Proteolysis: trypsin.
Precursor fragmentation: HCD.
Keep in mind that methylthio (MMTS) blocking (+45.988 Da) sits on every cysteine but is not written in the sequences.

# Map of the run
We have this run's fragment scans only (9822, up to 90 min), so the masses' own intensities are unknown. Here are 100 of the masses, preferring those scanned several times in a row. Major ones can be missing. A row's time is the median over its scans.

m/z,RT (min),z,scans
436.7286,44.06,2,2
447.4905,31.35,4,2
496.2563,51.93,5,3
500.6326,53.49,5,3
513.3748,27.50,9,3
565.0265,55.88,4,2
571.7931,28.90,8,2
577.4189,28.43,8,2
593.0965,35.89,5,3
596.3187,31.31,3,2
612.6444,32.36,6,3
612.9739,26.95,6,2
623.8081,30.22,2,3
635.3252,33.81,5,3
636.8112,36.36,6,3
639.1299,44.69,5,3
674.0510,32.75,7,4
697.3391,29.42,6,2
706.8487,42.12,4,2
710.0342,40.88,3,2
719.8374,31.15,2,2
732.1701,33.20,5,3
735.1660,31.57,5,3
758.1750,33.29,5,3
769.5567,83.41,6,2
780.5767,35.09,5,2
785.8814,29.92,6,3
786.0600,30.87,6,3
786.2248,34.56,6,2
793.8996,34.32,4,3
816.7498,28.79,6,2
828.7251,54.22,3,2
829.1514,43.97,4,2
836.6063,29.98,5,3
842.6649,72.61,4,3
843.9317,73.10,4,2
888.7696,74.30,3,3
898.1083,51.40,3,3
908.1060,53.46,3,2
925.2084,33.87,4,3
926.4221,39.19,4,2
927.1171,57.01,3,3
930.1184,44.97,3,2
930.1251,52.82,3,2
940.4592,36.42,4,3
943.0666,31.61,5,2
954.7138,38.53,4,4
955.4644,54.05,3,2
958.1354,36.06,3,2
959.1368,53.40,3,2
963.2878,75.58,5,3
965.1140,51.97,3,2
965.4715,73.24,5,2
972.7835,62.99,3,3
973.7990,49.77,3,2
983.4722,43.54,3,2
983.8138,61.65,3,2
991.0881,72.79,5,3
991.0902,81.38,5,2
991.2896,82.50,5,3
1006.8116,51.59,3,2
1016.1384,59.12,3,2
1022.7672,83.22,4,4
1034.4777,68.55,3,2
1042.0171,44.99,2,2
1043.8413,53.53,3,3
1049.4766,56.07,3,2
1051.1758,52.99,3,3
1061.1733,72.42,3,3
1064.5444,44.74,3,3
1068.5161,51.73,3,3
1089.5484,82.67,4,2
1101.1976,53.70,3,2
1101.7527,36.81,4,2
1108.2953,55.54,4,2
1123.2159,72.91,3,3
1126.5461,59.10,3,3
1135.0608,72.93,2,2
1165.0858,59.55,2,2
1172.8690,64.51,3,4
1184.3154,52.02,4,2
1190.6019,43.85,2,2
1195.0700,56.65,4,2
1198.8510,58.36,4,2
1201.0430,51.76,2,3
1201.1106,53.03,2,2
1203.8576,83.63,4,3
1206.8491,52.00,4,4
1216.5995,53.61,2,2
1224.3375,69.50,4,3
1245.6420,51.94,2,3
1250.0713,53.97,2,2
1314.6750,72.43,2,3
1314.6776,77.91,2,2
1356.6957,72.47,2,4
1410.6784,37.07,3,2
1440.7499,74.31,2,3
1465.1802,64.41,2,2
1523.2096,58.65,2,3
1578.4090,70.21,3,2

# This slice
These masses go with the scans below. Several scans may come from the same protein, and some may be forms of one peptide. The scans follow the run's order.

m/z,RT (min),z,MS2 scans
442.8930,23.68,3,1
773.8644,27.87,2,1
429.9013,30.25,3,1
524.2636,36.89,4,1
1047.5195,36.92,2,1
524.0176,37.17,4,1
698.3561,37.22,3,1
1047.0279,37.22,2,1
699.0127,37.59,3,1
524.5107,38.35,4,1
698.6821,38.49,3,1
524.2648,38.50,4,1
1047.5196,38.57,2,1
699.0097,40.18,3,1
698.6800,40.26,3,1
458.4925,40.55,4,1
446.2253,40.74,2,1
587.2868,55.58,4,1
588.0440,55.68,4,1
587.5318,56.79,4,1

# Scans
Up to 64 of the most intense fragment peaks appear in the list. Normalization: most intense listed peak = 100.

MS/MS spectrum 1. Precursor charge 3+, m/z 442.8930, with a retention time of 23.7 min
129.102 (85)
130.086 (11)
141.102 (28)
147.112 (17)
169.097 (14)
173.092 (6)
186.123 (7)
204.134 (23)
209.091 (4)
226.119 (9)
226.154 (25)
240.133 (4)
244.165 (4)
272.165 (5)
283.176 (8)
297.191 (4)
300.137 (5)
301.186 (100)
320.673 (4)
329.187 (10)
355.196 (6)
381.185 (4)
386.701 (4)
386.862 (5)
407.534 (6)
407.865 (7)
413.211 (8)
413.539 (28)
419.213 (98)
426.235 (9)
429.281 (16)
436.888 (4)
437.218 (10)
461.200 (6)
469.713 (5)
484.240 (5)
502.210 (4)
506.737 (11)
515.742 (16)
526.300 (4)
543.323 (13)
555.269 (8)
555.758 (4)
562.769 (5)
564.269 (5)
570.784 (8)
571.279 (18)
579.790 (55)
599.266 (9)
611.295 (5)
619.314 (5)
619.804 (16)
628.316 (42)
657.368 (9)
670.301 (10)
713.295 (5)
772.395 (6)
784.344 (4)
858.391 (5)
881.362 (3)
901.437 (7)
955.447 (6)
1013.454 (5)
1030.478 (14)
Candidate: APKEEDNNKPGK
Estimated probability: 0.99
Labelled peaks:
129.102 (85) y1-H2O
130.086 (11) y1-NH3
141.102 (28) a2
147.112 (17) y1
169.097 (14) b2
173.092 (6) ?
186.123 (7) y2-H2O
204.134 (23) y2
209.091 (4) ?
226.119 (9) ?
226.154 (25) int PK
240.133 (4) ?
244.165 (4) ?
272.165 (5) y5++
283.176 (8) y3-H2O
297.191 (4) b3
300.137 (5) ?
301.186 (100) y3
320.673 (4) y6-NH3++
329.187 (10) y6++
355.196 (6) int PKE
381.185 (4) ?
386.701 (4) y7++
386.862 (5) y10+++
407.534 (6) ?
407.865 (7) ?
413.211 (8) ?
413.539 (28) ?
419.213 (98) y11+++
426.235 (9) b4
429.281 (16) y4
436.888 (4) p-H2O+++
437.218 (10) p-NH3+++
461.200 (6) ?
469.713 (5) ?
484.240 (5) int PKEE
502.210 (4) int KEED
506.737 (11) y9-H2O++
515.742 (16) y9++
526.300 (4) y5-NH3
543.323 (13) y5
555.269 (8) ?
555.758 (4) ?
562.769 (5) ?
564.269 (5) ?
570.784 (8) y10-H2O++
571.279 (18) y10-NH3++
579.790 (55) y10++
599.266 (9) int PKEED
611.295 (5) ?
619.314 (5) y11-H2O++
619.804 (16) y11-NH3++
628.316 (42) y11++
657.368 (9) y6
670.301 (10) b6
713.295 (5) ?
772.395 (6) y7
784.344 (4) b7
858.391 (5) ?
881.362 (3) b8-NH3
901.437 (7) y8
955.447 (6) ?
1013.454 (5) y9-NH3
1030.478 (14) y9

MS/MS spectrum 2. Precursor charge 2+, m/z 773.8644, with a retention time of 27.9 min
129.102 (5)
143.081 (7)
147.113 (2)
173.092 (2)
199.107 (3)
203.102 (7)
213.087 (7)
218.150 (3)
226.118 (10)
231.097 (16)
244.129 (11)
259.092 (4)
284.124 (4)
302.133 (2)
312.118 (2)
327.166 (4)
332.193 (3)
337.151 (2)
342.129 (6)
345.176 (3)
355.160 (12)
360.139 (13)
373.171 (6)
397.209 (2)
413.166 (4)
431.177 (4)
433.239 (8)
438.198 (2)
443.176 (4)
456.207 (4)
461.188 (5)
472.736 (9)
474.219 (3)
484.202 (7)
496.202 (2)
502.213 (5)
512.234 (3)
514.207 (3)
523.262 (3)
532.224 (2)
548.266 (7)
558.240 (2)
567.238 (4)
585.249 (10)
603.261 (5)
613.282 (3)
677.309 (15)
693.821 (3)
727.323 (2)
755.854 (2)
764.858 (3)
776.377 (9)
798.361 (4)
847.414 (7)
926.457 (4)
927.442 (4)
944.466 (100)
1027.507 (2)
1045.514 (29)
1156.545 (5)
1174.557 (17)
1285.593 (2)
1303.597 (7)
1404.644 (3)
Candidate: AATEETPAVEDTNAK
Estimated probability: 0.99
Labelled peaks:
129.102 (5) y1-H2O
143.081 (7) b2
147.113 (2) y1
173.092 (2) int AT
199.107 (3) int TP
203.102 (7) int TE-CO
213.087 (7) int TE-H2O
218.150 (3) y2
226.118 (10) b3-H2O
231.097 (16) int TE
244.129 (11) b3
259.092 (4) int EE
284.124 (4) int ATE-H2O
302.133 (2) int ATE
312.118 (2) ?
327.166 (4) ?
332.193 (3) y3
337.151 (2) ?
342.129 (6) int TEE-H2O
345.176 (3) a4
355.160 (12) b4-H2O
360.139 (13) int TEE
373.171 (6) b4
397.209 (2) int PAVE
413.166 (4) ?
431.177 (4) int ATEE
433.239 (8) y4
438.198 (2) ?
443.176 (4) ?
456.207 (4) ?
461.188 (5) int TEET
472.736 (9) y9++
474.219 (3) a5
484.202 (7) b5-H2O
496.202 (2) ?
502.213 (5) b5
512.234 (3) int PAVED
514.207 (3) ?
523.262 (3) y10++
532.224 (2) ?
548.266 (7) y5
558.240 (2) ?
567.238 (4) ?
585.249 (10) b6-H2O
603.261 (5) b6
613.282 (3) int PAVEDT
677.309 (15) y6
693.821 (3) y13-H2O++
727.323 (2) ?
755.854 (2) ?
764.858 (3) p-H2O++
776.377 (9) y7
798.361 (4) ?
847.414 (7) y8
926.457 (4) y9-H2O
927.442 (4) y9-NH3
944.466 (100) y9
1027.507 (2) y10-H2O
1045.514 (29) y10
1156.545 (5) y11-H2O
1174.557 (17) y11
1285.593 (2) y12-H2O
1303.597 (7) y12
1404.644 (3) y13

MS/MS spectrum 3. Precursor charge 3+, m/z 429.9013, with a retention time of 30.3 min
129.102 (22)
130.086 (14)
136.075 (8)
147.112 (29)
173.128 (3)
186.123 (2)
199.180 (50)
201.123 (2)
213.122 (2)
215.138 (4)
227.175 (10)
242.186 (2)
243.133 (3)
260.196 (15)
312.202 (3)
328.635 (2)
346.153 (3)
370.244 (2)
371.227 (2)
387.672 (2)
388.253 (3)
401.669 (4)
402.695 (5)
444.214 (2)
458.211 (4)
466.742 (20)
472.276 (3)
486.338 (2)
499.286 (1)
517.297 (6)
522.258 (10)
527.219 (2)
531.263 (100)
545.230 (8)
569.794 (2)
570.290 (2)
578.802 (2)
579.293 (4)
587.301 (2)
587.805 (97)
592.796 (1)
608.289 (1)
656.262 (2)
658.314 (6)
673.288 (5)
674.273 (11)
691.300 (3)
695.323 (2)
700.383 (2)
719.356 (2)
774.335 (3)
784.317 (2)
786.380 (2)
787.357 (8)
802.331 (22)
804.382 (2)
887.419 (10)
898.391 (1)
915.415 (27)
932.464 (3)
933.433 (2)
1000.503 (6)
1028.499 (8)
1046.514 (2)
Candidate: LLEGRSDEQLK
Estimated probability: 0.99
Labelled peaks:
129.102 (22) y1-H2O
130.086 (14) y1-NH3
136.075 (8) ?
147.112 (29) y1
173.128 (3) ?
186.123 (2) ?
199.180 (50) a2
201.123 (2) ?
213.122 (2) ?
215.138 (4) int LE-CO
227.175 (10) b2
242.186 (2) y2-H2O
243.133 (3) int LE
260.196 (15) y2
312.202 (3) ?
328.635 (2) ?
346.153 (3) ?
370.244 (2) y3-H2O
371.227 (2) y3-NH3
387.672 (2) ?
388.253 (3) y3
401.669 (4) ?
402.695 (5) ?
444.214 (2) ?
458.211 (4) ?
466.742 (20) y8++
472.276 (3) ?
486.338 (2) ?
499.286 (1) y4-H2O
517.297 (6) y4
522.258 (10) y9-H2O++
527.219 (2) ?
531.263 (100) y9++
545.230 (8) ?
569.794 (2) ?
570.290 (2) ?
578.802 (2) y10-H2O++
579.293 (4) y10-NH3++
587.301 (2) ?
587.805 (97) y10++
592.796 (1) ?
608.289 (1) ?
656.262 (2) ?
658.314 (6) ?
673.288 (5) ?
674.273 (11) ?
691.300 (3) ?
695.323 (2) ?
700.383 (2) ?
719.356 (2) y6
774.335 (3) ?
784.317 (2) ?
786.380 (2) ?
787.357 (8) ?
802.331 (22) ?
804.382 (2) ?
887.419 (10) ?
898.391 (1) ?
915.415 (27) ?
932.464 (3) ?
933.433 (2) ?
1000.503 (6) a9
1028.499 (8) b9
1046.514 (2) ?

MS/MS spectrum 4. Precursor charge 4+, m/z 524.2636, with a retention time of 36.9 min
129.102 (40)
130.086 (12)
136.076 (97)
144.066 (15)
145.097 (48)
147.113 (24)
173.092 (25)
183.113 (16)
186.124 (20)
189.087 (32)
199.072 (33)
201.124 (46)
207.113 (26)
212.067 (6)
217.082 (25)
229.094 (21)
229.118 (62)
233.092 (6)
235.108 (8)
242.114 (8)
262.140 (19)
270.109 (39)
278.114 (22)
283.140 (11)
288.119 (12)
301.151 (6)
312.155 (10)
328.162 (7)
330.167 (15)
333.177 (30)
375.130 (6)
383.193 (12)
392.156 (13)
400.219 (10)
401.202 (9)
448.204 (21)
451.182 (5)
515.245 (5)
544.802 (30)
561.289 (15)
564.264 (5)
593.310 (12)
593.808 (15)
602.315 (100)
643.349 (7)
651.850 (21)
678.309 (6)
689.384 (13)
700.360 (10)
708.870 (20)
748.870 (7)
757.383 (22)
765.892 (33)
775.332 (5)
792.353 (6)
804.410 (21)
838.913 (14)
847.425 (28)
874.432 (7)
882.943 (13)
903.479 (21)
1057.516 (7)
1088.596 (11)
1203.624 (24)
Candidate: IDTAYNNVN(deam)GKVDKLDADK
Estimated probability: 0.99
Labelled peaks:
129.102 (40) y1-H2O
130.086 (12) y1-NH3
136.076 (97) imm Y
144.066 (15) ?
145.097 (48) int TA-CO
147.113 (24) y1
173.092 (25) int TA
183.113 (16) ?
186.124 (20) int GK
189.087 (32) int DT-CO
199.072 (33) int DT-H2O
201.124 (46) a2
207.113 (26) int AY-CO
212.067 (6) ?
217.082 (25) int DT
229.094 (21) int NN
229.118 (62) b2
233.092 (6) ?
235.108 (8) int AY
242.114 (8) ?
262.140 (19) y2
270.109 (39) int DTA-H2O
278.114 (22) int YN
283.140 (11) ?
288.119 (12) int DTA
301.151 (6) int N(deam)GK
312.155 (10) b3-H2O
328.162 (7) int NNV
330.167 (15) b3
333.177 (30) y3
375.130 (6) ?
383.193 (12) b4-H2O
392.156 (13) int YNN
400.219 (10) int VN(deam)GK
401.202 (9) b4
448.204 (21) y4
451.182 (5) int DTAY
515.245 (5) ?
544.802 (30) y10++
561.289 (15) y5
564.264 (5) b5
593.310 (12) y11-H2O++
593.808 (15) y11-H2O++ 13C
602.315 (100) y11++
643.349 (7) ?
651.850 (21) y12++
678.309 (6) b6
689.384 (13) y6
700.360 (10) y13-NH3++
708.870 (20) y13++
748.870 (7) ?
757.383 (22) y14-NH3++
765.892 (33) y14++
775.332 (5) b7-NH3
792.353 (6) b7
804.410 (21) y7
838.913 (14) y15-NH3++
847.425 (28) y15++
874.432 (7) y16-NH3++
882.943 (13) y16++
903.479 (21) y8
1057.516 (7) ?
1088.596 (11) y10
1203.624 (24) y11

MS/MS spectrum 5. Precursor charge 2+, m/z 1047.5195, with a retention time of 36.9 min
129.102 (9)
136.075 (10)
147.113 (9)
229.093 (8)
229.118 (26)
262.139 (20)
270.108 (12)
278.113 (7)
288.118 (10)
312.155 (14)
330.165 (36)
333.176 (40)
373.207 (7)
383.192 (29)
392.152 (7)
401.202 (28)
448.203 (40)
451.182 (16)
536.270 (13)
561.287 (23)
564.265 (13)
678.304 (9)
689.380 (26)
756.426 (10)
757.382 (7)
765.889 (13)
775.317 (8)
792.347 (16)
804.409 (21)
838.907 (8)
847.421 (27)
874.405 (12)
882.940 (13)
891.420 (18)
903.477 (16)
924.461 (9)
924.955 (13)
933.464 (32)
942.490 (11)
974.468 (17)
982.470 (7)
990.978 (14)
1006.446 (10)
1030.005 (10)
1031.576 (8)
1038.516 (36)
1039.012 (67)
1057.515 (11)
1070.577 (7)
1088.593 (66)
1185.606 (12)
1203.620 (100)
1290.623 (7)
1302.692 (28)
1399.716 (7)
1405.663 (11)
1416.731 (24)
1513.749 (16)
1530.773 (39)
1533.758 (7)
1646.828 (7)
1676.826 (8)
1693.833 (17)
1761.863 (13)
The same neutral mass as scan 4, in a different charge state and at about the same time. The peaks in common include that scan's y6, y7, y8, y10, y11, y14++, y15++ and y16++.
Candidate: IDTAYNNVN(deam)GKVDKLDADK
Estimated probability: 0.99
Labelled peaks:
129.102 (9) y1-H2O
136.075 (10) imm Y
147.113 (9) y1
229.093 (8) int NN
229.118 (26) b2
262.139 (20) y2
270.108 (12) int DTA-H2O
278.113 (7) int YN
288.118 (10) int DTA
312.155 (14) b3-H2O
330.165 (36) b3
333.176 (40) y3
373.207 (7) a4
383.192 (29) b4-H2O
392.152 (7) ?
401.202 (28) b4
448.203 (40) y4
451.182 (16) int DTAY
536.270 (13) a5
561.287 (23) y5
564.265 (13) b5
678.304 (9) b6
689.380 (26) y6
756.426 (10) ?
757.382 (7) y14-NH3++
765.889 (13) y14++
775.317 (8) b7-NH3
792.347 (16) b7
804.409 (21) y7
838.907 (8) y15-NH3++
847.421 (27) y15++
874.405 (12) ?
882.940 (13) y16++
891.420 (18) b8
903.477 (16) y8
924.461 (9) y17-H2O++
924.955 (13) y17-NH3++
933.464 (32) y17++
942.490 (11) ?
974.468 (17) b18++
982.470 (7) y18-NH3++
990.978 (14) y18++
1006.446 (10) b9
1030.005 (10) ?
1031.576 (8) y9
1038.516 (36) p-H2O++
1039.012 (67) p-NH3++
1057.515 (11) ?
1070.577 (7) y10-H2O
1088.593 (66) y10
1185.606 (12) y11-H2O
1203.620 (100) y11
1290.623 (7) b12
1302.692 (28) y12
1399.716 (7) y13-NH3
1405.663 (11) b13
1416.731 (24) y13
1513.749 (16) y14-NH3
1530.773 (39) y14
1533.758 (7) b14
1646.828 (7) b15
1676.826 (8) ?
1693.833 (17) y15
1761.863 (13) b16

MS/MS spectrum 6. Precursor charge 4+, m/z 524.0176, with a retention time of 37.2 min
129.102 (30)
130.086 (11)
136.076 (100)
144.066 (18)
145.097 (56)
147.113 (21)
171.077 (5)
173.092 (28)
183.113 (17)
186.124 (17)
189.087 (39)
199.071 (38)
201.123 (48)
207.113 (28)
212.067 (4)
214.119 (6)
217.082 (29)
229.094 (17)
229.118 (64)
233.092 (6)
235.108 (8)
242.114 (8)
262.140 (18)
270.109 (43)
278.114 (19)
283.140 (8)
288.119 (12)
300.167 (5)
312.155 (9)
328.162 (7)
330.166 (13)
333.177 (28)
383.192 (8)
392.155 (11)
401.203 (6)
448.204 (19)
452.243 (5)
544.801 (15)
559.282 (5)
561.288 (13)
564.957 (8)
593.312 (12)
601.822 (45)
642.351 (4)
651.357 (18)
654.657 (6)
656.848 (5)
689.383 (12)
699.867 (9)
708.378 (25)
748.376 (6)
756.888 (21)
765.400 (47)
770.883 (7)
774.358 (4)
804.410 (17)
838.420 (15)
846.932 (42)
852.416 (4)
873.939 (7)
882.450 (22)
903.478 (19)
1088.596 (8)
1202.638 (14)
Against scan 5, this peptide measures about 0.98 Da lighter. The peaks in common include that scan's y2, y3, y4, y5, y6, y7, y8 and y10. Shifted by that mass, divided by the ion's charge: that scan's y11 to 1202.638, y14++ to 765.400, y15++ to 846.932, y16++ to 882.450.
Candidate: IDTAYNNVNGKVDKLDADK
Estimated probability: 0.99
Labelled peaks:
129.102 (30) y1-H2O
130.086 (11) y1-NH3
136.076 (100) imm Y
144.066 (18) ?
145.097 (56) int TA-CO
147.113 (21) y1
171.077 (5) ?
173.092 (28) int TA
183.113 (17) ?
186.124 (17) int GK
189.087 (39) int DT-CO
199.071 (38) int DT-H2O
201.123 (48) a2
207.113 (28) int AY-CO
212.067 (4) ?
214.119 (6) int NV
217.082 (29) int DT
229.094 (17) int NN
229.118 (64) b2
233.092 (6) ?
235.108 (8) int AY
242.114 (8) ?
262.140 (18) y2
270.109 (43) int DTA-H2O
278.114 (19) int YN
283.140 (8) ?
288.119 (12) int DTA
300.167 (5) int NGK
312.155 (9) b3-H2O
328.162 (7) int NNV
330.166 (13) b3
333.177 (28) y3
383.192 (8) b4-H2O
392.155 (11) int YNN
401.203 (6) b4
448.204 (19) y4
452.243 (5) y8++
544.801 (15) y10++
559.282 (5) ?
561.288 (13) y5
564.957 (8) y15+++
593.312 (12) y11-NH3++
601.822 (45) y11++
642.351 (4) y12-H2O++
651.357 (18) y12++
654.657 (6) ?
656.848 (5) ?
689.383 (12) y6
699.867 (9) y13-NH3++
708.378 (25) y13++
748.376 (6) ?
756.888 (21) y14-NH3++
765.400 (47) y14++
770.883 (7) ?
774.358 (4) ?
804.410 (17) y7
838.420 (15) y15-NH3++
846.932 (42) y15++
852.416 (4) ?
873.939 (7) y16-NH3++
882.450 (22) y16++
903.478 (19) y8
1088.596 (8) y10
1202.638 (14) y11

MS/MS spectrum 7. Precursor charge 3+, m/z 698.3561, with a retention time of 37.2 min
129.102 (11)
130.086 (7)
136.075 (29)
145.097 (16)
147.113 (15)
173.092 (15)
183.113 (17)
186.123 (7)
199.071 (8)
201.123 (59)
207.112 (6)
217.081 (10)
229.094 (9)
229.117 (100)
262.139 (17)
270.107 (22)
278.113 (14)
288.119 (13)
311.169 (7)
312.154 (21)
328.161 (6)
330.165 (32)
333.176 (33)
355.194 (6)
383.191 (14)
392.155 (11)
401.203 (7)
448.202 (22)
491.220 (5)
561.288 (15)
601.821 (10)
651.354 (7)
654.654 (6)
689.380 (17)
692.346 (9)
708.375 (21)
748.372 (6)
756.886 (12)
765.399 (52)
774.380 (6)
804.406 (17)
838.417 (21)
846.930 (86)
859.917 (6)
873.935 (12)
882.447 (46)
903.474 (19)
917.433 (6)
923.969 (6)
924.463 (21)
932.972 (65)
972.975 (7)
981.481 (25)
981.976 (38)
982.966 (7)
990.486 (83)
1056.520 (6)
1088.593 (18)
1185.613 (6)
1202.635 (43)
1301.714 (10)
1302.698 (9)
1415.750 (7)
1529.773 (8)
The same neutral mass as scan 6, at another charge and at about the same time. Recurring here: that scan's y10, y11, y11++, y12++, y13++, y14++, y15++ and y16++.
Candidate: IDTAYNNVNGKVDKLDADK
Estimated probability: 0.99
Labelled peaks:
129.102 (11) y1-H2O
130.086 (7) y1-NH3
136.075 (29) imm Y
145.097 (16) int TA-CO
147.113 (15) y1
173.092 (15) int TA
183.113 (17) ?
186.123 (7) int GK
199.071 (8) int DT-H2O
201.123 (59) a2
207.112 (6) ?
217.081 (10) int DT
229.094 (9) int NN
229.117 (100) b2
262.139 (17) y2
270.107 (22) int DTA-H2O
278.113 (14) int YN
288.119 (13) int DTA
311.169 (7) ?
312.154 (21) b3-H2O
328.161 (6) int NNV
330.165 (32) b3
333.176 (33) y3
355.194 (6) ?
383.191 (14) b4-H2O
392.155 (11) int YNN
401.203 (7) b4
448.202 (22) y4
491.220 (5) int YNNV
561.288 (15) y5
601.821 (10) y11++
651.354 (7) y12++
654.654 (6) ?
689.380 (17) y6
692.346 (9) p-H2O+++
708.375 (21) y13++
748.372 (6) ?
756.886 (12) y14-NH3++
765.399 (52) y14++
774.380 (6) ?
804.406 (17) y7
838.417 (21) y15-NH3++
846.930 (86) y15++
859.917 (6) ?
873.935 (12) y16-NH3++
882.447 (46) y16++
903.474 (19) y8
917.433 (6) ?
923.969 (6) y17-H2O++
924.463 (21) y17-NH3++
932.972 (65) y17++
972.975 (7) ?
981.481 (25) y18-H2O++
981.976 (38) y18-NH3++
982.966 (7) ?
990.486 (83) y18++
1056.520 (6) ?
1088.593 (18) y10
1185.613 (6) y11-NH3
1202.635 (43) y11
1301.714 (10) y12
1302.698 (9) ?
1415.750 (7) y13
1529.773 (8) ?

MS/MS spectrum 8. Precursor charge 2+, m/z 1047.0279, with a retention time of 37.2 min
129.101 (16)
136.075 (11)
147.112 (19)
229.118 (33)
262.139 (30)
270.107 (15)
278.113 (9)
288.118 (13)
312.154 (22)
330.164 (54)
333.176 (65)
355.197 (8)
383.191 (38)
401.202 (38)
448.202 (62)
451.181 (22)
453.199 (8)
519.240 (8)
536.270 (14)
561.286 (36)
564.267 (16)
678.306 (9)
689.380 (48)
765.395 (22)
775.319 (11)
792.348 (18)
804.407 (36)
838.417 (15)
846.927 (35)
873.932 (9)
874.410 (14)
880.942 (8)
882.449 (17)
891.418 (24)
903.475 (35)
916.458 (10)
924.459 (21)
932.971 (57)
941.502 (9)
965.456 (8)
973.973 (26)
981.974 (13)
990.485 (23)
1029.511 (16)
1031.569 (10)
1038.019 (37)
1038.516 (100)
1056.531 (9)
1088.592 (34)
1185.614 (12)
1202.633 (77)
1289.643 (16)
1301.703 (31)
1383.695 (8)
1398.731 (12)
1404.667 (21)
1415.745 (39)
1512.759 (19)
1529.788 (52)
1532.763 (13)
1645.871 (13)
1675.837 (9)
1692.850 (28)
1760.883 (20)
Same neutral mass as scan 6, in a different charge state and at about the same time. The peaks in common include scan 6's y6, y7, y8, y10, y11, y14++, y15++ and y16++.
Candidate: IDTAYNNVNGKVDKLDADK
Estimated probability: 0.99
Labelled peaks:
129.101 (16) y1-H2O
136.075 (11) imm Y
147.112 (19) y1
229.118 (33) b2
262.139 (30) y2
270.107 (15) int DTA-H2O
278.113 (9) int YN
288.118 (13) int DTA
312.154 (22) b3-H2O
330.164 (54) b3
333.176 (65) y3
355.197 (8) ?
383.191 (38) b4-H2O
401.202 (38) b4
448.202 (62) y4
451.181 (22) int DTAY
453.199 (8) ?
519.240 (8) ?
536.270 (14) a5
561.286 (36) y5
564.267 (16) b5
678.306 (9) b6
689.380 (48) y6
765.395 (22) y14++
775.319 (11) b7-NH3
792.348 (18) b7
804.407 (36) y7
838.417 (15) y15-NH3++
846.927 (35) y15++
873.932 (9) y16-NH3++
874.410 (14) ?
880.942 (8) b16++
882.449 (17) y16++
891.418 (24) b8
903.475 (35) y8
916.458 (10) b17++
924.459 (21) y17-NH3++
932.971 (57) y17++
941.502 (9) ?
965.456 (8) b18-NH3++
973.973 (26) b18++
981.974 (13) y18-NH3++
990.485 (23) y18++
1029.511 (16) ?
1031.569 (10) y9
1038.019 (37) p-H2O++
1038.516 (100) p-NH3++
1056.531 (9) ?
1088.592 (34) y10
1185.614 (12) y11-NH3
1202.633 (77) y11
1289.643 (16) b12
1301.703 (31) y12
1383.695 (8) ?
1398.731 (12) ?
1404.667 (21) b13
1415.745 (39) y13
1512.759 (19) y14-NH3
1529.788 (52) y14
1532.763 (13) b14
1645.871 (13) ?
1675.837 (9) y15-NH3
1692.850 (28) y15
1760.883 (20) b16

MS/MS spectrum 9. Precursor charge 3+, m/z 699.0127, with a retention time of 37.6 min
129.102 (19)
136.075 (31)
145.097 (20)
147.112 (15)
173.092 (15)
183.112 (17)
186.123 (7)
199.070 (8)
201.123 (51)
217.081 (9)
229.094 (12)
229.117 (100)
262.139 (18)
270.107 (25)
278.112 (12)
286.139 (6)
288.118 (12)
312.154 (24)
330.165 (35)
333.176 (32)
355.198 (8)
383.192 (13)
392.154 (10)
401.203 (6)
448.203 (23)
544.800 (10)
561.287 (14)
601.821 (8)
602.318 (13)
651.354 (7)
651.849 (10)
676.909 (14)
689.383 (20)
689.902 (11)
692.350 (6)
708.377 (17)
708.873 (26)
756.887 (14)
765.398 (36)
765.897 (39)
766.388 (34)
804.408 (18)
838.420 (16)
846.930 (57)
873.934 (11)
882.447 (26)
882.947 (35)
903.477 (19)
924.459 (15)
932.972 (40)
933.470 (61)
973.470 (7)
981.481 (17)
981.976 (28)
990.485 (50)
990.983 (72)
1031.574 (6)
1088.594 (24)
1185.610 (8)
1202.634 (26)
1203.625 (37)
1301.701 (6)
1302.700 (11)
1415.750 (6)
Candidate: IDTAYN(deam)NVNGKVDKLDADK isolated at M+1
Estimated probability: 0.50
Other possibilities: IDTAYNNVN(deam)GKVDKLDADK isolated at M+1 [0.40]
Labelled peaks for the leading candidate:
129.102 (19) y1-H2O
136.075 (31) imm Y
145.097 (20) int TA-CO
147.112 (15) y1
173.092 (15) int TA
183.112 (17) ?
186.123 (7) int GK
199.070 (8) int DT-H2O
201.123 (51) a2
217.081 (9) int DT
229.094 (12) ?
229.117 (100) b2
262.139 (18) y2
270.107 (25) int DTA-H2O
278.112 (12) ?
286.139 (6) ?
288.118 (12) int DTA
312.154 (24) b3-H2O
330.165 (35) b3
333.176 (32) y3
355.198 (8) ?
383.192 (13) b4-H2O
392.154 (10) ?
401.203 (6) b4
448.203 (23) y4
544.800 (10) y10++
561.287 (14) y5
601.821 (8) y11++
602.318 (13) y11++ 13C
651.354 (7) y12++
651.849 (10) ?
676.909 (14) ?
689.383 (20) y6
689.902 (11) ?
692.350 (6) ?
708.377 (17) y13++
708.873 (26) y13++ 13C
756.887 (14) y14-H2O++
765.398 (36) ?
765.897 (39) y14++
766.388 (34) ?
804.408 (18) y7
838.420 (16) y15-H2O++
846.930 (57) ?
873.934 (11) y16-H2O++
882.447 (26) ?
882.947 (35) y16++
903.477 (19) y8
924.459 (15) y17-H2O++
932.972 (40) ?
933.470 (61) y17++
973.470 (7) ?
981.481 (17) ?
981.976 (28) y18-H2O++
990.485 (50) ?
990.983 (72) y18++
1031.574 (6) y9
1088.594 (24) y10
1185.610 (8) y11-NH3
1202.634 (26) y11
1203.625 (37) ?
1301.701 (6) y12
1302.700 (11) y12 13C
1415.750 (6) y13

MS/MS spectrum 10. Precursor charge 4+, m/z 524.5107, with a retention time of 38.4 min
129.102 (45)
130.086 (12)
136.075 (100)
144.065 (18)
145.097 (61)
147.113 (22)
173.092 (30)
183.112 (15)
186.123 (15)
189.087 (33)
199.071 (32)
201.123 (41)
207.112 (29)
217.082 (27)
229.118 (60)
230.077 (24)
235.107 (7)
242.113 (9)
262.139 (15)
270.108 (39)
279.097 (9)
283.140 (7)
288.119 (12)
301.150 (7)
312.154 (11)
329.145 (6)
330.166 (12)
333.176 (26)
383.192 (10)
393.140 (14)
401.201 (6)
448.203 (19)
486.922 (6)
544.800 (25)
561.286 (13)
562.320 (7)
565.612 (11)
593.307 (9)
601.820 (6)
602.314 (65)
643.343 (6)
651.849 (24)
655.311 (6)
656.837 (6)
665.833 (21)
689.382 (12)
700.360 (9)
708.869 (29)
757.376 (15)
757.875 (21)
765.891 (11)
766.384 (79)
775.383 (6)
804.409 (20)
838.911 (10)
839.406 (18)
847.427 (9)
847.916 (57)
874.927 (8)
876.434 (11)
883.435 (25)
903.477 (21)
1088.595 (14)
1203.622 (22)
Relative to scan 4, the neutral mass is about 0.99 Da heavier. Recurring here: that scan's y7, y8, y10, y10++, y11, y11++, y12++ and y13++. Shifted by that mass, divided by the ion's charge: scan 4's y14++ to 766.384, y15++ to 847.916, y16++ to 883.435.
Candidate: IDTAYN(deam)NVN(deam)GKVDKLDADK
Estimated probability: 0.90
Other possibilities: IDTAYNN(deam)VN(deam)GKVDKLDADK [0.05]
Same sequence; the site is what is uncertain.
Labelled peaks for the leading candidate:
129.102 (45) y1-H2O
130.086 (12) y1-NH3
136.075 (100) imm Y
144.065 (18) ?
145.097 (61) int TA-CO
147.113 (22) y1
173.092 (30) int TA
183.112 (15) ?
186.123 (15) int GK
189.087 (33) int DT-CO
199.071 (32) int DT-H2O
201.123 (41) a2
207.112 (29) int AY-CO
217.082 (27) int DT
229.118 (60) b2
230.077 (24) int N(deam)N
235.107 (7) int AY
242.113 (9) ?
262.139 (15) y2
270.108 (39) int DTA-H2O
279.097 (9) int YN(deam)
283.140 (7) ?
288.119 (12) int DTA
301.150 (7) int N(deam)GK
312.154 (11) b3-H2O
329.145 (6) int N(deam)NV
330.166 (12) b3
333.176 (26) y3
383.192 (10) b4-H2O
393.140 (14) int YN(deam)N
401.201 (6) b4
448.203 (19) y4
486.922 (6) ?
544.800 (25) y10++
561.286 (13) y5
562.320 (7) ?
565.612 (11) y15+++
593.307 (9) y11-H2O++
601.820 (6) ?
602.314 (65) y11++
643.343 (6) ?
651.849 (24) y12++
655.311 (6) ?
656.837 (6) ?
665.833 (21) ?
689.382 (12) y6
700.360 (9) y13-NH3++
708.869 (29) y13++
757.376 (15) y14-H2O++
757.875 (21) y14-NH3++
765.891 (11) ?
766.384 (79) y14++
775.383 (6) ?
804.409 (20) y7
838.911 (10) y15-H2O++
839.406 (18) y15-NH3++
847.427 (9) ?
847.916 (57) y15++
874.927 (8) y16-NH3++
876.434 (11) ?
883.435 (25) y16++
903.477 (21) y8
1088.595 (14) y10
1203.622 (22) y11

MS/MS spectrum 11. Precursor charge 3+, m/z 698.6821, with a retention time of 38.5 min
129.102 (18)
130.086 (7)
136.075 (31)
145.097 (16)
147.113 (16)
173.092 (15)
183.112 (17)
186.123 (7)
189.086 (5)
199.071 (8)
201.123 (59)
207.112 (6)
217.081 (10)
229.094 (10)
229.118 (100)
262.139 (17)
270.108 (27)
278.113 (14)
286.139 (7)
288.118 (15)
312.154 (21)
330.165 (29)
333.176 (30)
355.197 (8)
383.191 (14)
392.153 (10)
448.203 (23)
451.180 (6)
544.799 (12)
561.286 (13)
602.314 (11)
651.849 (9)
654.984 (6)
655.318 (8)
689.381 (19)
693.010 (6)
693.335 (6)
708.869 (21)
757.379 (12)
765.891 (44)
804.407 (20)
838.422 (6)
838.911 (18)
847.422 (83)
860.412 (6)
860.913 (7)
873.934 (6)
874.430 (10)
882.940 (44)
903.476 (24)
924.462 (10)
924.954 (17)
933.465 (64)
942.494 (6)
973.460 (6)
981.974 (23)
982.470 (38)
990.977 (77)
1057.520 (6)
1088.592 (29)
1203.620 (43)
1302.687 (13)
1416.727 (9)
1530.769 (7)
The same neutral mass as scan 5, at another charge, but 2 min later. The peaks in common include that scan's y12, y13, y14, y14++, y15++, y16++, y17++ and y18++.
Candidate: IDTAYNNVN(deam)GKVDKLDADK
Estimated probability: 0.99
Labelled peaks:
129.102 (18) y1-H2O
130.086 (7) y1-NH3
136.075 (31) imm Y
145.097 (16) int TA-CO
147.113 (16) y1
173.092 (15) int TA
183.112 (17) ?
186.123 (7) int GK
189.086 (5) int DT-CO
199.071 (8) int DT-H2O
201.123 (59) a2
207.112 (6) ?
217.081 (10) int DT
229.094 (10) int NN
229.118 (100) b2
262.139 (17) y2
270.108 (27) int DTA-H2O
278.113 (14) int YN
286.139 (7) ?
288.118 (15) int DTA
312.154 (21) b3-H2O
330.165 (29) b3
333.176 (30) y3
355.197 (8) ?
383.191 (14) b4-H2O
392.153 (10) int YNN
448.203 (23) y4
451.180 (6) int DTAY
544.799 (12) y10++
561.286 (13) y5
602.314 (11) y11++
651.849 (9) y12++
654.984 (6) ?
655.318 (8) ?
689.381 (19) y6
693.010 (6) p-NH3+++
693.335 (6) ?
708.869 (21) y13++
757.379 (12) y14-NH3++
765.891 (44) y14++
804.407 (20) y7
838.422 (6) y15-H2O++
838.911 (18) y15-NH3++
847.422 (83) y15++
860.412 (6) ?
860.913 (7) ?
873.934 (6) y16-H2O++
874.430 (10) y16-NH3++
882.940 (44) y16++
903.476 (24) y8
924.462 (10) y17-H2O++
924.954 (17) y17-NH3++
933.465 (64) y17++
942.494 (6) ?
973.460 (6) ?
981.974 (23) y18-H2O++
982.470 (38) y18-NH3++
990.977 (77) y18++
1057.520 (6) ?
1088.592 (29) y10
1203.620 (43) y11
1302.687 (13) y12
1416.727 (9) y13
1530.769 (7) y14

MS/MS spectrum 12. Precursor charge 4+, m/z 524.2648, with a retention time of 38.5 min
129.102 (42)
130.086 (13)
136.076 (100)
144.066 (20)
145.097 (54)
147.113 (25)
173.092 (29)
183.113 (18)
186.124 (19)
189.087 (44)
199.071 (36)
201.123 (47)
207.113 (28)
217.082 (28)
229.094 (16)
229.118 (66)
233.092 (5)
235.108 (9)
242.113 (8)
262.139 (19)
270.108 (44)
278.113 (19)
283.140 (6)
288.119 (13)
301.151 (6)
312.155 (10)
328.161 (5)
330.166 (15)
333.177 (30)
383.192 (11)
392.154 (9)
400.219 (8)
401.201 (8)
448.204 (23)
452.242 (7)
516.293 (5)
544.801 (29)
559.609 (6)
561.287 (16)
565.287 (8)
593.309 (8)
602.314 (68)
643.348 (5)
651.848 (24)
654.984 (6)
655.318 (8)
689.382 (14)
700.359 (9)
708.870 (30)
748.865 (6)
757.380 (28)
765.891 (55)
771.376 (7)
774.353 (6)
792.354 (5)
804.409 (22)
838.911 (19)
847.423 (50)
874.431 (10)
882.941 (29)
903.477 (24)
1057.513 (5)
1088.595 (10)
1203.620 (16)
The same precursor as scan 4, but 2 min later. The peaks in common include that scan's y10++, y11, y11++, y12++, y13++, y14++, y15++ and y16++.
Candidate: IDTAYNNVN(deam)GKVDKLDADK
Estimated probability: 0.99
Labelled peaks:
129.102 (42) y1-H2O
130.086 (13) y1-NH3
136.076 (100) imm Y
144.066 (20) ?
145.097 (54) int TA-CO
147.113 (25) y1
173.092 (29) int TA
183.113 (18) ?
186.124 (19) int GK
189.087 (44) int DT-CO
199.071 (36) int DT-H2O
201.123 (47) a2
207.113 (28) int AY-CO
217.082 (28) int DT
229.094 (16) int NN
229.118 (66) b2
233.092 (5) ?
235.108 (9) int AY
242.113 (8) ?
262.139 (19) y2
270.108 (44) int DTA-H2O
278.113 (19) int YN
283.140 (6) ?
288.119 (13) int DTA
301.151 (6) int N(deam)GK
312.155 (10) b3-H2O
328.161 (5) int NNV
330.166 (15) b3
333.177 (30) y3
383.192 (11) b4-H2O
392.154 (9) int YNN
400.219 (8) int VN(deam)GK
401.201 (8) b4
448.204 (23) y4
452.242 (7) y8++
516.293 (5) y9++
544.801 (29) y10++
559.609 (6) ?
561.287 (16) y5
565.287 (8) y15+++
593.309 (8) y11-H2O++
602.314 (68) y11++
643.348 (5) ?
651.848 (24) y12++
654.984 (6) ?
655.318 (8) ?
689.382 (14) y6
700.359 (9) y13-NH3++
708.870 (30) y13++
748.865 (6) ?
757.380 (28) y14-NH3++
765.891 (55) y14++
771.376 (7) ?
774.353 (6) ?
792.354 (5) b7
804.409 (22) y7
838.911 (19) y15-NH3++
847.423 (50) y15++
874.431 (10) y16-NH3++
882.941 (29) y16++
903.477 (24) y8
1057.513 (5) ?
1088.595 (10) y10
1203.620 (16) y11

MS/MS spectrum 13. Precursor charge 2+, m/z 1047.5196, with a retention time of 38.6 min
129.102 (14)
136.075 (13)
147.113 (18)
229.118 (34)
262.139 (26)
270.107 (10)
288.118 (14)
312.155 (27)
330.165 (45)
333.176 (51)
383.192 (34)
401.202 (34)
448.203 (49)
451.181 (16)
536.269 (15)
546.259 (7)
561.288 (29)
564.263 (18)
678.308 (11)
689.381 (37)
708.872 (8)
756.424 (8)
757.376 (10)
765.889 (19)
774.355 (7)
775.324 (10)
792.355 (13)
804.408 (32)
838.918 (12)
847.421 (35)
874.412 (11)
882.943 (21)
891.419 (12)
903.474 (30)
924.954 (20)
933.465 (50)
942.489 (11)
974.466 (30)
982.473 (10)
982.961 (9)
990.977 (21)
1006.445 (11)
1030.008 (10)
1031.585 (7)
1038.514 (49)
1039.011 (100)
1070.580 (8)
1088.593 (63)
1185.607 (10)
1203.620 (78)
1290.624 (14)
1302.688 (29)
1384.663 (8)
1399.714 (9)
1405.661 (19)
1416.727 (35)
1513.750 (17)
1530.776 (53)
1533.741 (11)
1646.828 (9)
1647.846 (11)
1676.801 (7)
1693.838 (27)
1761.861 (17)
Same neutral mass as scan 11, at another charge and at about the same time. Shared peaks include scan 11's y13, y13++, y14, y14++, y15++, y16++, y17++ and y18++.
Candidate: IDTAYNNVN(deam)GKVDKLDADK
Estimated probability: 0.99
Labelled peaks:
129.102 (14) y1-H2O
136.075 (13) imm Y
147.113 (18) y1
229.118 (34) b2
262.139 (26) y2
270.107 (10) int DTA-H2O
288.118 (14) int DTA
312.155 (27) b3-H2O
330.165 (45) b3
333.176 (51) y3
383.192 (34) b4-H2O
401.202 (34) b4
448.203 (49) y4
451.181 (16) int DTAY
536.269 (15) a5
546.259 (7) b5-H2O
561.288 (29) y5
564.263 (18) b5
678.308 (11) b6
689.381 (37) y6
708.872 (8) y13++
756.424 (8) ?
757.376 (10) y14-NH3++
765.889 (19) y14++
774.355 (7) ?
775.324 (10) b7-NH3
792.355 (13) b7
804.408 (32) y7
838.918 (12) ?
847.421 (35) y15++
874.412 (11) ?
882.943 (21) y16++
891.419 (12) b8
903.474 (30) y8
924.954 (20) y17-NH3++
933.465 (50) y17++
942.489 (11) ?
974.466 (30) b18++
982.473 (10) ?
982.961 (9) ?
990.977 (21) y18++
1006.445 (11) b9
1030.008 (10) ?
1031.585 (7) ?
1038.514 (49) p-H2O++
1039.011 (100) p-NH3++
1070.580 (8) y10-H2O
1088.593 (63) y10
1185.607 (10) y11-H2O
1203.620 (78) y11
1290.624 (14) b12
1302.688 (29) y12
1384.663 (8) ?
1399.714 (9) y13-NH3
1405.661 (19) b13
1416.727 (35) y13
1513.750 (17) y14-NH3
1530.776 (53) y14
1533.741 (11) b14
1646.828 (9) b15
1647.846 (11) ?
1676.801 (7) y15-NH3
1693.838 (27) y15
1761.861 (17) b16

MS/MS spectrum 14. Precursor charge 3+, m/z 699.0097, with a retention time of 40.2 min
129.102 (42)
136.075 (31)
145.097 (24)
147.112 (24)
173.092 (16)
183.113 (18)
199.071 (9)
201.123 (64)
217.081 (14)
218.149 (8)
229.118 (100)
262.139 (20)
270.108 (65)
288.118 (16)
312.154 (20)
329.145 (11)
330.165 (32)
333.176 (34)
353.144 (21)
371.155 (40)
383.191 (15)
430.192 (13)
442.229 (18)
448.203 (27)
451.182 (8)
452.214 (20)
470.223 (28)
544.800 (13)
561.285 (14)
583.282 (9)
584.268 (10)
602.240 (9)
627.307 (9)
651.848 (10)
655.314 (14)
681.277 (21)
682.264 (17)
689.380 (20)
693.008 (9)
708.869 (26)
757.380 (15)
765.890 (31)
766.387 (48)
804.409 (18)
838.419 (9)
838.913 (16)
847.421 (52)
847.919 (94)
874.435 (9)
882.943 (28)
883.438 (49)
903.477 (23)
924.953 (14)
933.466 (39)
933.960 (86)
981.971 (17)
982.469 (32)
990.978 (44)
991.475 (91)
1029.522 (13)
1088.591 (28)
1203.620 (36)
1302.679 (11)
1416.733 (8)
Same neutral mass as scan 10, in a different charge state, but 2 min later. The peaks in common include that scan's y10, y10++, y11, y12++, y13++, y14++, y15++ and y16++.
Candidate: IDTAYN(deam)NVN(deam)GKVDKLDADK
Estimated probability: 0.60
Other possibilities: IDTAYNNVN(deam)GKVDKLDADK isolated at M+1 [0.35]
Deamidation and a 13C precursor both add about 1 Da.
Labelled peaks for the leading candidate:
129.102 (42) y1-H2O
136.075 (31) imm Y
145.097 (24) int TA-CO
147.112 (24) y1
173.092 (16) int TA
183.113 (18) ?
199.071 (9) int DT-H2O
201.123 (64) a2
217.081 (14) int DT
218.149 (8) ?
229.118 (100) b2
262.139 (20) y2
270.108 (65) int DTA-H2O
288.118 (16) int DTA
312.154 (20) b3-H2O
329.145 (11) int N(deam)NV
330.165 (32) b3
333.176 (34) y3
353.144 (21) ?
371.155 (40) ?
383.191 (15) b4-H2O
430.192 (13) y4-H2O
442.229 (18) ?
448.203 (27) y4
451.182 (8) int DTAY
452.214 (20) ?
470.223 (28) ?
544.800 (13) y10++
561.285 (14) y5
583.282 (9) ?
584.268 (10) ?
602.240 (9) ?
627.307 (9) ?
651.848 (10) y12++
655.314 (14) ?
681.277 (21) ?
682.264 (17) ?
689.380 (20) y6
693.008 (9) p-H2O+++
708.869 (26) y13++
757.380 (15) y14-H2O++
765.890 (31) ?
766.387 (48) y14++
804.409 (18) y7
838.419 (9) ?
838.913 (16) y15-H2O++
847.421 (52) ?
847.919 (94) y15++
874.435 (9) y16-H2O++
882.943 (28) ?
883.438 (49) y16++
903.477 (23) y8
924.953 (14) y17-H2O++
933.466 (39) ?
933.960 (86) y17++
981.971 (17) ?
982.469 (32) y18-H2O++
990.978 (44) ?
991.475 (91) y18++
1029.522 (13) ?
1088.591 (28) y10
1203.620 (36) y11
1302.679 (11) y12
1416.733 (8) y13

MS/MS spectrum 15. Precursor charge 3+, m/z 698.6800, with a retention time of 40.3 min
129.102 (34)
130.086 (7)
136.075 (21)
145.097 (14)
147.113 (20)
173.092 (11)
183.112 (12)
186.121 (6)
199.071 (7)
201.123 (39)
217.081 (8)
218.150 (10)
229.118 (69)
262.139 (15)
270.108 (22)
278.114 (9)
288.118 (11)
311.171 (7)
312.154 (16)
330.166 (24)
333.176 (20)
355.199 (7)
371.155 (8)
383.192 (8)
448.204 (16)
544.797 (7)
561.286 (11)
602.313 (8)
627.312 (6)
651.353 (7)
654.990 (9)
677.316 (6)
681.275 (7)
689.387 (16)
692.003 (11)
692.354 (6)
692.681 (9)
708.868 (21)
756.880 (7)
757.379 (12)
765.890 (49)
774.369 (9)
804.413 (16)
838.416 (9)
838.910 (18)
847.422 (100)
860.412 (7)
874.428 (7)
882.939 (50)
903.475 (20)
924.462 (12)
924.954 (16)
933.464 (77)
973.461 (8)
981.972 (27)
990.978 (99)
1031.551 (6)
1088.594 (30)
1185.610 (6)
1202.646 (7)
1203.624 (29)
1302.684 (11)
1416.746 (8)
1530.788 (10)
Same neutral mass as scan 5, at another charge, but 3 min later. Shared peaks include that scan's y11, y12, y14, y14++, y15++, y16++, y17++ and y18++.
Candidate: IDTAYNNVN(deam)GKVDKLDADK
Estimated probability: 0.99
Labelled peaks:
129.102 (34) y1-H2O
130.086 (7) y1-NH3
136.075 (21) imm Y
145.097 (14) int TA-CO
147.113 (20) y1
173.092 (11) int TA
183.112 (12) ?
186.121 (6) ?
199.071 (7) int DT-H2O
201.123 (39) a2
217.081 (8) int DT
218.150 (10) ?
229.118 (69) b2
262.139 (15) y2
270.108 (22) int DTA-H2O
278.114 (9) int YN
288.118 (11) int DTA
311.171 (7) ?
312.154 (16) b3-H2O
330.166 (24) b3
333.176 (20) y3
355.199 (7) ?
371.155 (8) ?
383.192 (8) b4-H2O
448.204 (16) y4
544.797 (7) y10++
561.286 (11) y5
602.313 (8) y11++
627.312 (6) ?
651.353 (7) ?
654.990 (9) ?
677.316 (6) ?
681.275 (7) ?
689.387 (16) y6
692.003 (11) ?
692.354 (6) ?
692.681 (9) p-H2O+++
708.868 (21) y13++
756.880 (7) y14-H2O++
757.379 (12) y14-NH3++
765.890 (49) y14++
774.369 (9) ?
804.413 (16) y7
838.416 (9) y15-H2O++
838.910 (18) y15-NH3++
847.422 (100) y15++
860.412 (7) ?
874.428 (7) y16-NH3++
882.939 (50) y16++
903.475 (20) y8
924.462 (12) y17-H2O++
924.954 (16) y17-NH3++
933.464 (77) y17++
973.461 (8) ?
981.972 (27) y18-H2O++
990.978 (99) y18++
1031.551 (6) ?
1088.594 (30) y10
1185.610 (6) y11-H2O
1202.646 (7) ?
1203.624 (29) y11
1302.684 (11) y12
1416.746 (8) ?
1530.788 (10) y14

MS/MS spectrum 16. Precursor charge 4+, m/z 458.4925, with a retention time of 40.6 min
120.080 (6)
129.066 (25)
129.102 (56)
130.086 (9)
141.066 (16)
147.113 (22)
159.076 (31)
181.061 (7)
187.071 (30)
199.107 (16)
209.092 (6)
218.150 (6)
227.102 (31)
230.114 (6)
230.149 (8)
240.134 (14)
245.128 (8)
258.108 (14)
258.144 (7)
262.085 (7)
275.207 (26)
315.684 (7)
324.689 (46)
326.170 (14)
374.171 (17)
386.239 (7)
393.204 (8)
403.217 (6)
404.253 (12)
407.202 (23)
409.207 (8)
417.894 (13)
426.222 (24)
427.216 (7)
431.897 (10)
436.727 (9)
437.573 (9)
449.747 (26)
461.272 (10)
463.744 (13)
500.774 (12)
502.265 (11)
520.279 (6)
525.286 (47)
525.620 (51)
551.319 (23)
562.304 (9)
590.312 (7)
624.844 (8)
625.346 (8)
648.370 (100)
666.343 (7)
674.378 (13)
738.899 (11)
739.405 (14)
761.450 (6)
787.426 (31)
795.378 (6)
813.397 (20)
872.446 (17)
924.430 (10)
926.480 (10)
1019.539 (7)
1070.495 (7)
Candidate: AGEPEVTKEEIPFEKK
Estimated probability: 0.99
Labelled peaks:
120.080 (6) imm F
129.066 (25) b2
129.102 (56) y1-H2O
130.086 (9) y1-NH3
141.066 (16) ?
147.113 (22) y1
159.076 (31) int GE-CO
181.061 (7) ?
187.071 (30) int GE
199.107 (16) int EP-CO
209.092 (6) int EP-H2O
218.150 (6) ?
227.102 (31) int EP
230.114 (6) a3
230.149 (8) int TK
240.134 (14) int KE-H2O
245.128 (8) int PF
258.108 (14) b3
258.144 (7) int KE
262.085 (7) ?
275.207 (26) y2
315.684 (7) y5-H2O++
324.689 (46) y5++
326.170 (14) int PEV
374.171 (17) int PFE
386.239 (7) y3-H2O
393.204 (8) ?
403.217 (6) ?
404.253 (12) y3
407.202 (23) ?
409.207 (8) ?
417.894 (13) ?
426.222 (24) ?
427.216 (7) int PEVT
431.897 (10) ?
436.727 (9) ?
437.573 (9) ?
449.747 (26) ?
461.272 (10) ?
463.744 (13) ?
500.774 (12) ?
502.265 (11) int PFEK
520.279 (6) ?
525.286 (47) y13+++
525.620 (51) y13+++ 13C
551.319 (23) y4
562.304 (9) ?
590.312 (7) ?
624.844 (8) y10++
625.346 (8) y10++ 13C
648.370 (100) y5
666.343 (7) ?
674.378 (13) y11++
738.899 (11) y12++
739.405 (14) y12++ 13C
761.450 (6) y6
787.426 (31) y13++
795.378 (6) ?
813.397 (20) ?
872.446 (17) ?
924.430 (10) b9-NH3
926.480 (10) ?
1019.539 (7) y8
1070.495 (7) b10

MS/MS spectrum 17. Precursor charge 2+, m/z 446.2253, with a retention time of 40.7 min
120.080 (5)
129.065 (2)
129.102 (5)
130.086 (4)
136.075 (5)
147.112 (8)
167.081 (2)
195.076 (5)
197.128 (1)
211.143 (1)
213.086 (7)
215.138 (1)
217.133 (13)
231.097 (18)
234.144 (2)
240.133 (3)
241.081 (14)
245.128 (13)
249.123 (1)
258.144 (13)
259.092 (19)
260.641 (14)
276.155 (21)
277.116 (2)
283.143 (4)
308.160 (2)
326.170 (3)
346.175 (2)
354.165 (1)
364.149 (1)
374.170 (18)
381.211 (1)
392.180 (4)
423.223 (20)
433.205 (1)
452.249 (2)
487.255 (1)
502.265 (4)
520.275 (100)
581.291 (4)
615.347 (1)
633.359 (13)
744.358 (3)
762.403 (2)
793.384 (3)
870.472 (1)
Candidate: EEIPFEK
Estimated probability: 0.99
Labelled peaks:
120.080 (5) imm F
129.065 (2) ?
129.102 (5) y1-H2O
130.086 (4) y1-NH3
136.075 (5) ?
147.112 (8) y1
167.081 (2) ?
195.076 (5) ?
197.128 (1) ?
211.143 (1) int IP
213.086 (7) ?
215.138 (1) ?
217.133 (13) int PF-CO
231.097 (18) a2
234.144 (2) ?
240.133 (3) ?
241.081 (14) b2-H2O
245.128 (13) int PF
249.123 (1) int FE-CO
258.144 (13) y2-H2O
259.092 (19) b2
260.641 (14) y4++
276.155 (21) y2
277.116 (2) int FE
283.143 (4) ?
308.160 (2) ?
326.170 (3) ?
346.175 (2) ?
354.165 (1) b3-H2O
364.149 (1) ?
374.170 (18) int PFE
381.211 (1) ?
392.180 (4) ?
423.223 (20) y3
433.205 (1) ?
452.249 (2) ?
487.255 (1) int EIPF
502.265 (4) y4-H2O
520.275 (100) y4
581.291 (4) ?
615.347 (1) y5-H2O
633.359 (13) y5
744.358 (3) ?
762.403 (2) y6
793.384 (3) ?
870.472 (1) ?

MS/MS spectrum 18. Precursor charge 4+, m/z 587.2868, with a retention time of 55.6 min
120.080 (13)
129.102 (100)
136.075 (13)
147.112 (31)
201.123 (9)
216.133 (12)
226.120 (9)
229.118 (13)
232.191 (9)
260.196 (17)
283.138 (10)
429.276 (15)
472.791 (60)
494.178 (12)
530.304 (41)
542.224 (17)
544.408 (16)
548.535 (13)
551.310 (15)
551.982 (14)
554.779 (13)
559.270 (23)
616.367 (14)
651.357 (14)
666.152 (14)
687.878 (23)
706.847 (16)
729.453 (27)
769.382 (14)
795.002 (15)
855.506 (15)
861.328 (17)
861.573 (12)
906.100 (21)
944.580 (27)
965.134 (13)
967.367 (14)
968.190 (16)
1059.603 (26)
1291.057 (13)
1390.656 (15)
Candidate: SSHTEMNGQSDIDSKLDQLLK
Estimated probability: 0.90
Labelled peaks:
120.080 (13) ?
129.102 (100) y1-H2O
136.075 (13) ?
147.112 (31) y1
201.123 (9) ?
216.133 (12) ?
226.120 (9) ?
229.118 (13) ?
232.191 (9) ?
260.196 (17) y2
283.138 (10) ?
429.276 (15) y7++
472.791 (60) y8++
494.178 (12) ?
530.304 (41) y9++
542.224 (17) b5
544.408 (16) ?
548.535 (13) ?
551.310 (15) ?
551.982 (14) ?
554.779 (13) ?
559.270 (23) ?
616.367 (14) y5
651.357 (14) ?
666.152 (14) ?
687.878 (23) y12++
706.847 (16) ?
729.453 (27) y6
769.382 (14) ?
795.002 (15) ?
855.506 (15) ?
861.328 (17) ?
861.573 (12) ?
906.100 (21) ?
944.580 (27) y8
965.134 (13) ?
967.367 (14) ?
968.190 (16) ?
1059.603 (26) y9
1291.057 (13) ?
1390.656 (15) ?

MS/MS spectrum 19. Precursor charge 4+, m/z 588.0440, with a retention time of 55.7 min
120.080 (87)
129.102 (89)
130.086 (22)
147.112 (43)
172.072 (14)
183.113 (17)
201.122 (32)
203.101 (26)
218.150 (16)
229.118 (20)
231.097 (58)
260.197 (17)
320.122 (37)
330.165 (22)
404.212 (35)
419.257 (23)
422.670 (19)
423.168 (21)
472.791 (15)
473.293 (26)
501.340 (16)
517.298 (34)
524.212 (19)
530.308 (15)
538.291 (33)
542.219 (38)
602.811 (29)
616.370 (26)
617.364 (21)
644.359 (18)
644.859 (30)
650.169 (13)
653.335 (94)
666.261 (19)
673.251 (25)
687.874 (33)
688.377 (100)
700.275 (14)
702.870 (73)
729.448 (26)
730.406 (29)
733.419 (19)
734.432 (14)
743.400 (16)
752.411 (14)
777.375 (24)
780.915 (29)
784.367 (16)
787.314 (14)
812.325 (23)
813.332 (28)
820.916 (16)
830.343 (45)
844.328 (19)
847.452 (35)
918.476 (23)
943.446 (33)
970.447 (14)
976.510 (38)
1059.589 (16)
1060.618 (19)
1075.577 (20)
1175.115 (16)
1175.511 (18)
Candidate: SSHTEMNGQSDIDSKLDQLLK isolated at M+3
Estimated probability: 0.85
Labelled peaks:
120.080 (87) ?
129.102 (89) y1-H2O
130.086 (22) y1-NH3
147.112 (43) y1
172.072 (14) ?
183.113 (17) ?
201.122 (32) ?
203.101 (26) ?
218.150 (16) ?
229.118 (20) ?
231.097 (58) ?
260.197 (17) y2
320.122 (37) ?
330.165 (22) ?
404.212 (35) ?
419.257 (23) ?
422.670 (19) b8++
423.168 (21) b8++ 13C
472.791 (15) y8++
473.293 (26) y8++ 13C
501.340 (16) y4
517.298 (34) ?
524.212 (19) b5-H2O
530.308 (15) y9++
538.291 (33) ?
542.219 (38) b5
602.811 (29) ?
616.370 (26) y5
617.364 (21) ?
644.359 (18) y11++
644.859 (30) y11++ 13C
650.169 (13) ?
653.335 (94) ?
666.261 (19) ?
673.251 (25) b6
687.874 (33) y12++
688.377 (100) y12++ 13C
700.275 (14) ?
702.870 (73) ?
729.448 (26) y6
730.406 (29) ?
733.419 (19) ?
734.432 (14) ?
743.400 (16) y13-NH3++
752.411 (14) ?
777.375 (24) ?
780.915 (29) ?
784.367 (16) ?
787.314 (14) b7
812.325 (23) ?
813.332 (28) ?
820.916 (16) ?
830.343 (45) ?
844.328 (19) b8
847.452 (35) ?
918.476 (23) ?
943.446 (33) ?
970.447 (14) ?
976.510 (38) ?
1059.589 (16) y9
1060.618 (19) ?
1075.577 (20) ?
1175.115 (16) ?
1175.511 (18) ?

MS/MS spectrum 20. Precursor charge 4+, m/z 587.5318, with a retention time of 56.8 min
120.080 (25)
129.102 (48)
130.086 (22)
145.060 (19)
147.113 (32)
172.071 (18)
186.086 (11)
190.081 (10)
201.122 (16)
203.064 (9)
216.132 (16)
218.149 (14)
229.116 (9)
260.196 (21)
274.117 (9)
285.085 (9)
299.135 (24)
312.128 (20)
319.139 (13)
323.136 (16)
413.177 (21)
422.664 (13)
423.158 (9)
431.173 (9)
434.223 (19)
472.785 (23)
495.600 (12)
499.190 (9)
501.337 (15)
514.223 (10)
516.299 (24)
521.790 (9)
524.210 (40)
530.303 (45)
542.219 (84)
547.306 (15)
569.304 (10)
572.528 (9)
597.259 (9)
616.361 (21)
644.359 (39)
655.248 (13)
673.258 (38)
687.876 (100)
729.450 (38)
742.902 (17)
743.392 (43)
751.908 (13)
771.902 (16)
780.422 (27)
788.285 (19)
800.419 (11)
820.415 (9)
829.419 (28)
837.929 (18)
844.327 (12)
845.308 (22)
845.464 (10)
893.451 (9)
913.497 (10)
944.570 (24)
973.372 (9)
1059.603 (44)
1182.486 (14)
Relative to scan 18, this peptide measures about 0.98 Da heavier. Recurring here: that scan's y2, y5, y6, y8, y8++, y9, y9++ and y12++.
Candidate: SSHTEMN(deam)GQSDIDSKLDQLLK
Estimated probability: 0.99
Labelled peaks:
120.080 (25) ?
129.102 (48) y1-H2O
130.086 (22) y1-NH3
145.060 (19) ?
147.113 (32) y1
172.071 (18) ?
186.086 (11) int GQ
190.081 (10) ?
201.122 (16) int DI-CO
203.064 (9) int SD
216.132 (16) int SK
218.149 (14) ?
229.116 (9) int DI
260.196 (21) y2
274.117 (9) ?
285.085 (9) ?
299.135 (24) ?
312.128 (20) b3
319.139 (13) ?
323.136 (16) ?
413.177 (21) b4
422.664 (13) ?
423.158 (9) b8++
431.173 (9) int SDID
434.223 (19) ?
472.785 (23) y8++
495.600 (12) ?
499.190 (9) ?
501.337 (15) y4
514.223 (10) a5
516.299 (24) ?
521.790 (9) y9-NH3++
524.210 (40) b5-H2O
530.303 (45) y9++
542.219 (84) b5
547.306 (15) ?
569.304 (10) ?
572.528 (9) ?
597.259 (9) ?
616.361 (21) y5
644.359 (39) y11++
655.248 (13) b6-H2O
673.258 (38) b6
687.876 (100) y12++
729.450 (38) y6
742.902 (17) y13-H2O++
743.392 (43) y13-NH3++
751.908 (13) y13++
771.902 (16) y14-NH3++
780.422 (27) y14++
788.285 (19) b7
800.419 (11) ?
820.415 (9) ?
829.419 (28) y15-NH3++
837.929 (18) y15++
844.327 (12) ?
845.308 (22) b8
845.464 (10) ?
893.451 (9) ?
913.497 (10) ?
944.570 (24) y8
973.372 (9) b9
1059.603 (44) y9
1182.486 (14) ?

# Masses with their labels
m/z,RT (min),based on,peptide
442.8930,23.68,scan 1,APKEEDNNKPGK
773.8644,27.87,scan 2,AATEETPAVEDTNAK
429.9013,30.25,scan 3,LLEGRSDEQLK
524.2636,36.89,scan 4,IDTAYNNVN(deam)GKVDKLDADK
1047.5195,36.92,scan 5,IDTAYNNVN(deam)GKVDKLDADK
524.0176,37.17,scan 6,IDTAYNNVNGKVDKLDADK
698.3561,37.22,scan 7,IDTAYNNVNGKVDKLDADK
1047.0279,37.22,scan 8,IDTAYNNVNGKVDKLDADK
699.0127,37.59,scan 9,IDTAYN(deam)NVNGKVDKLDADK isolated at M+1 (uncertain)
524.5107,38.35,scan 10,IDTAYN(deam)NVN(deam)GKVDKLDADK (site uncertain)
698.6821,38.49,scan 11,IDTAYNNVN(deam)GKVDKLDADK
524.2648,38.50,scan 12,IDTAYNNVN(deam)GKVDKLDADK
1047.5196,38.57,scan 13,IDTAYNNVN(deam)GKVDKLDADK
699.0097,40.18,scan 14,IDTAYN(deam)NVN(deam)GKVDKLDADK (uncertain)
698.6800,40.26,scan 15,IDTAYNNVN(deam)GKVDKLDADK
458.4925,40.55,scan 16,AGEPEVTKEEIPFEKK
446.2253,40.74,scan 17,EEIPFEK
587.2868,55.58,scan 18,SSHTEMNGQSDIDSKLDQLLK
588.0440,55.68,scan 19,SSHTEMNGQSDIDSKLDQLLK isolated at M+3
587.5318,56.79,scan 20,SSHTEMN(deam)GQSDIDSKLDQLLK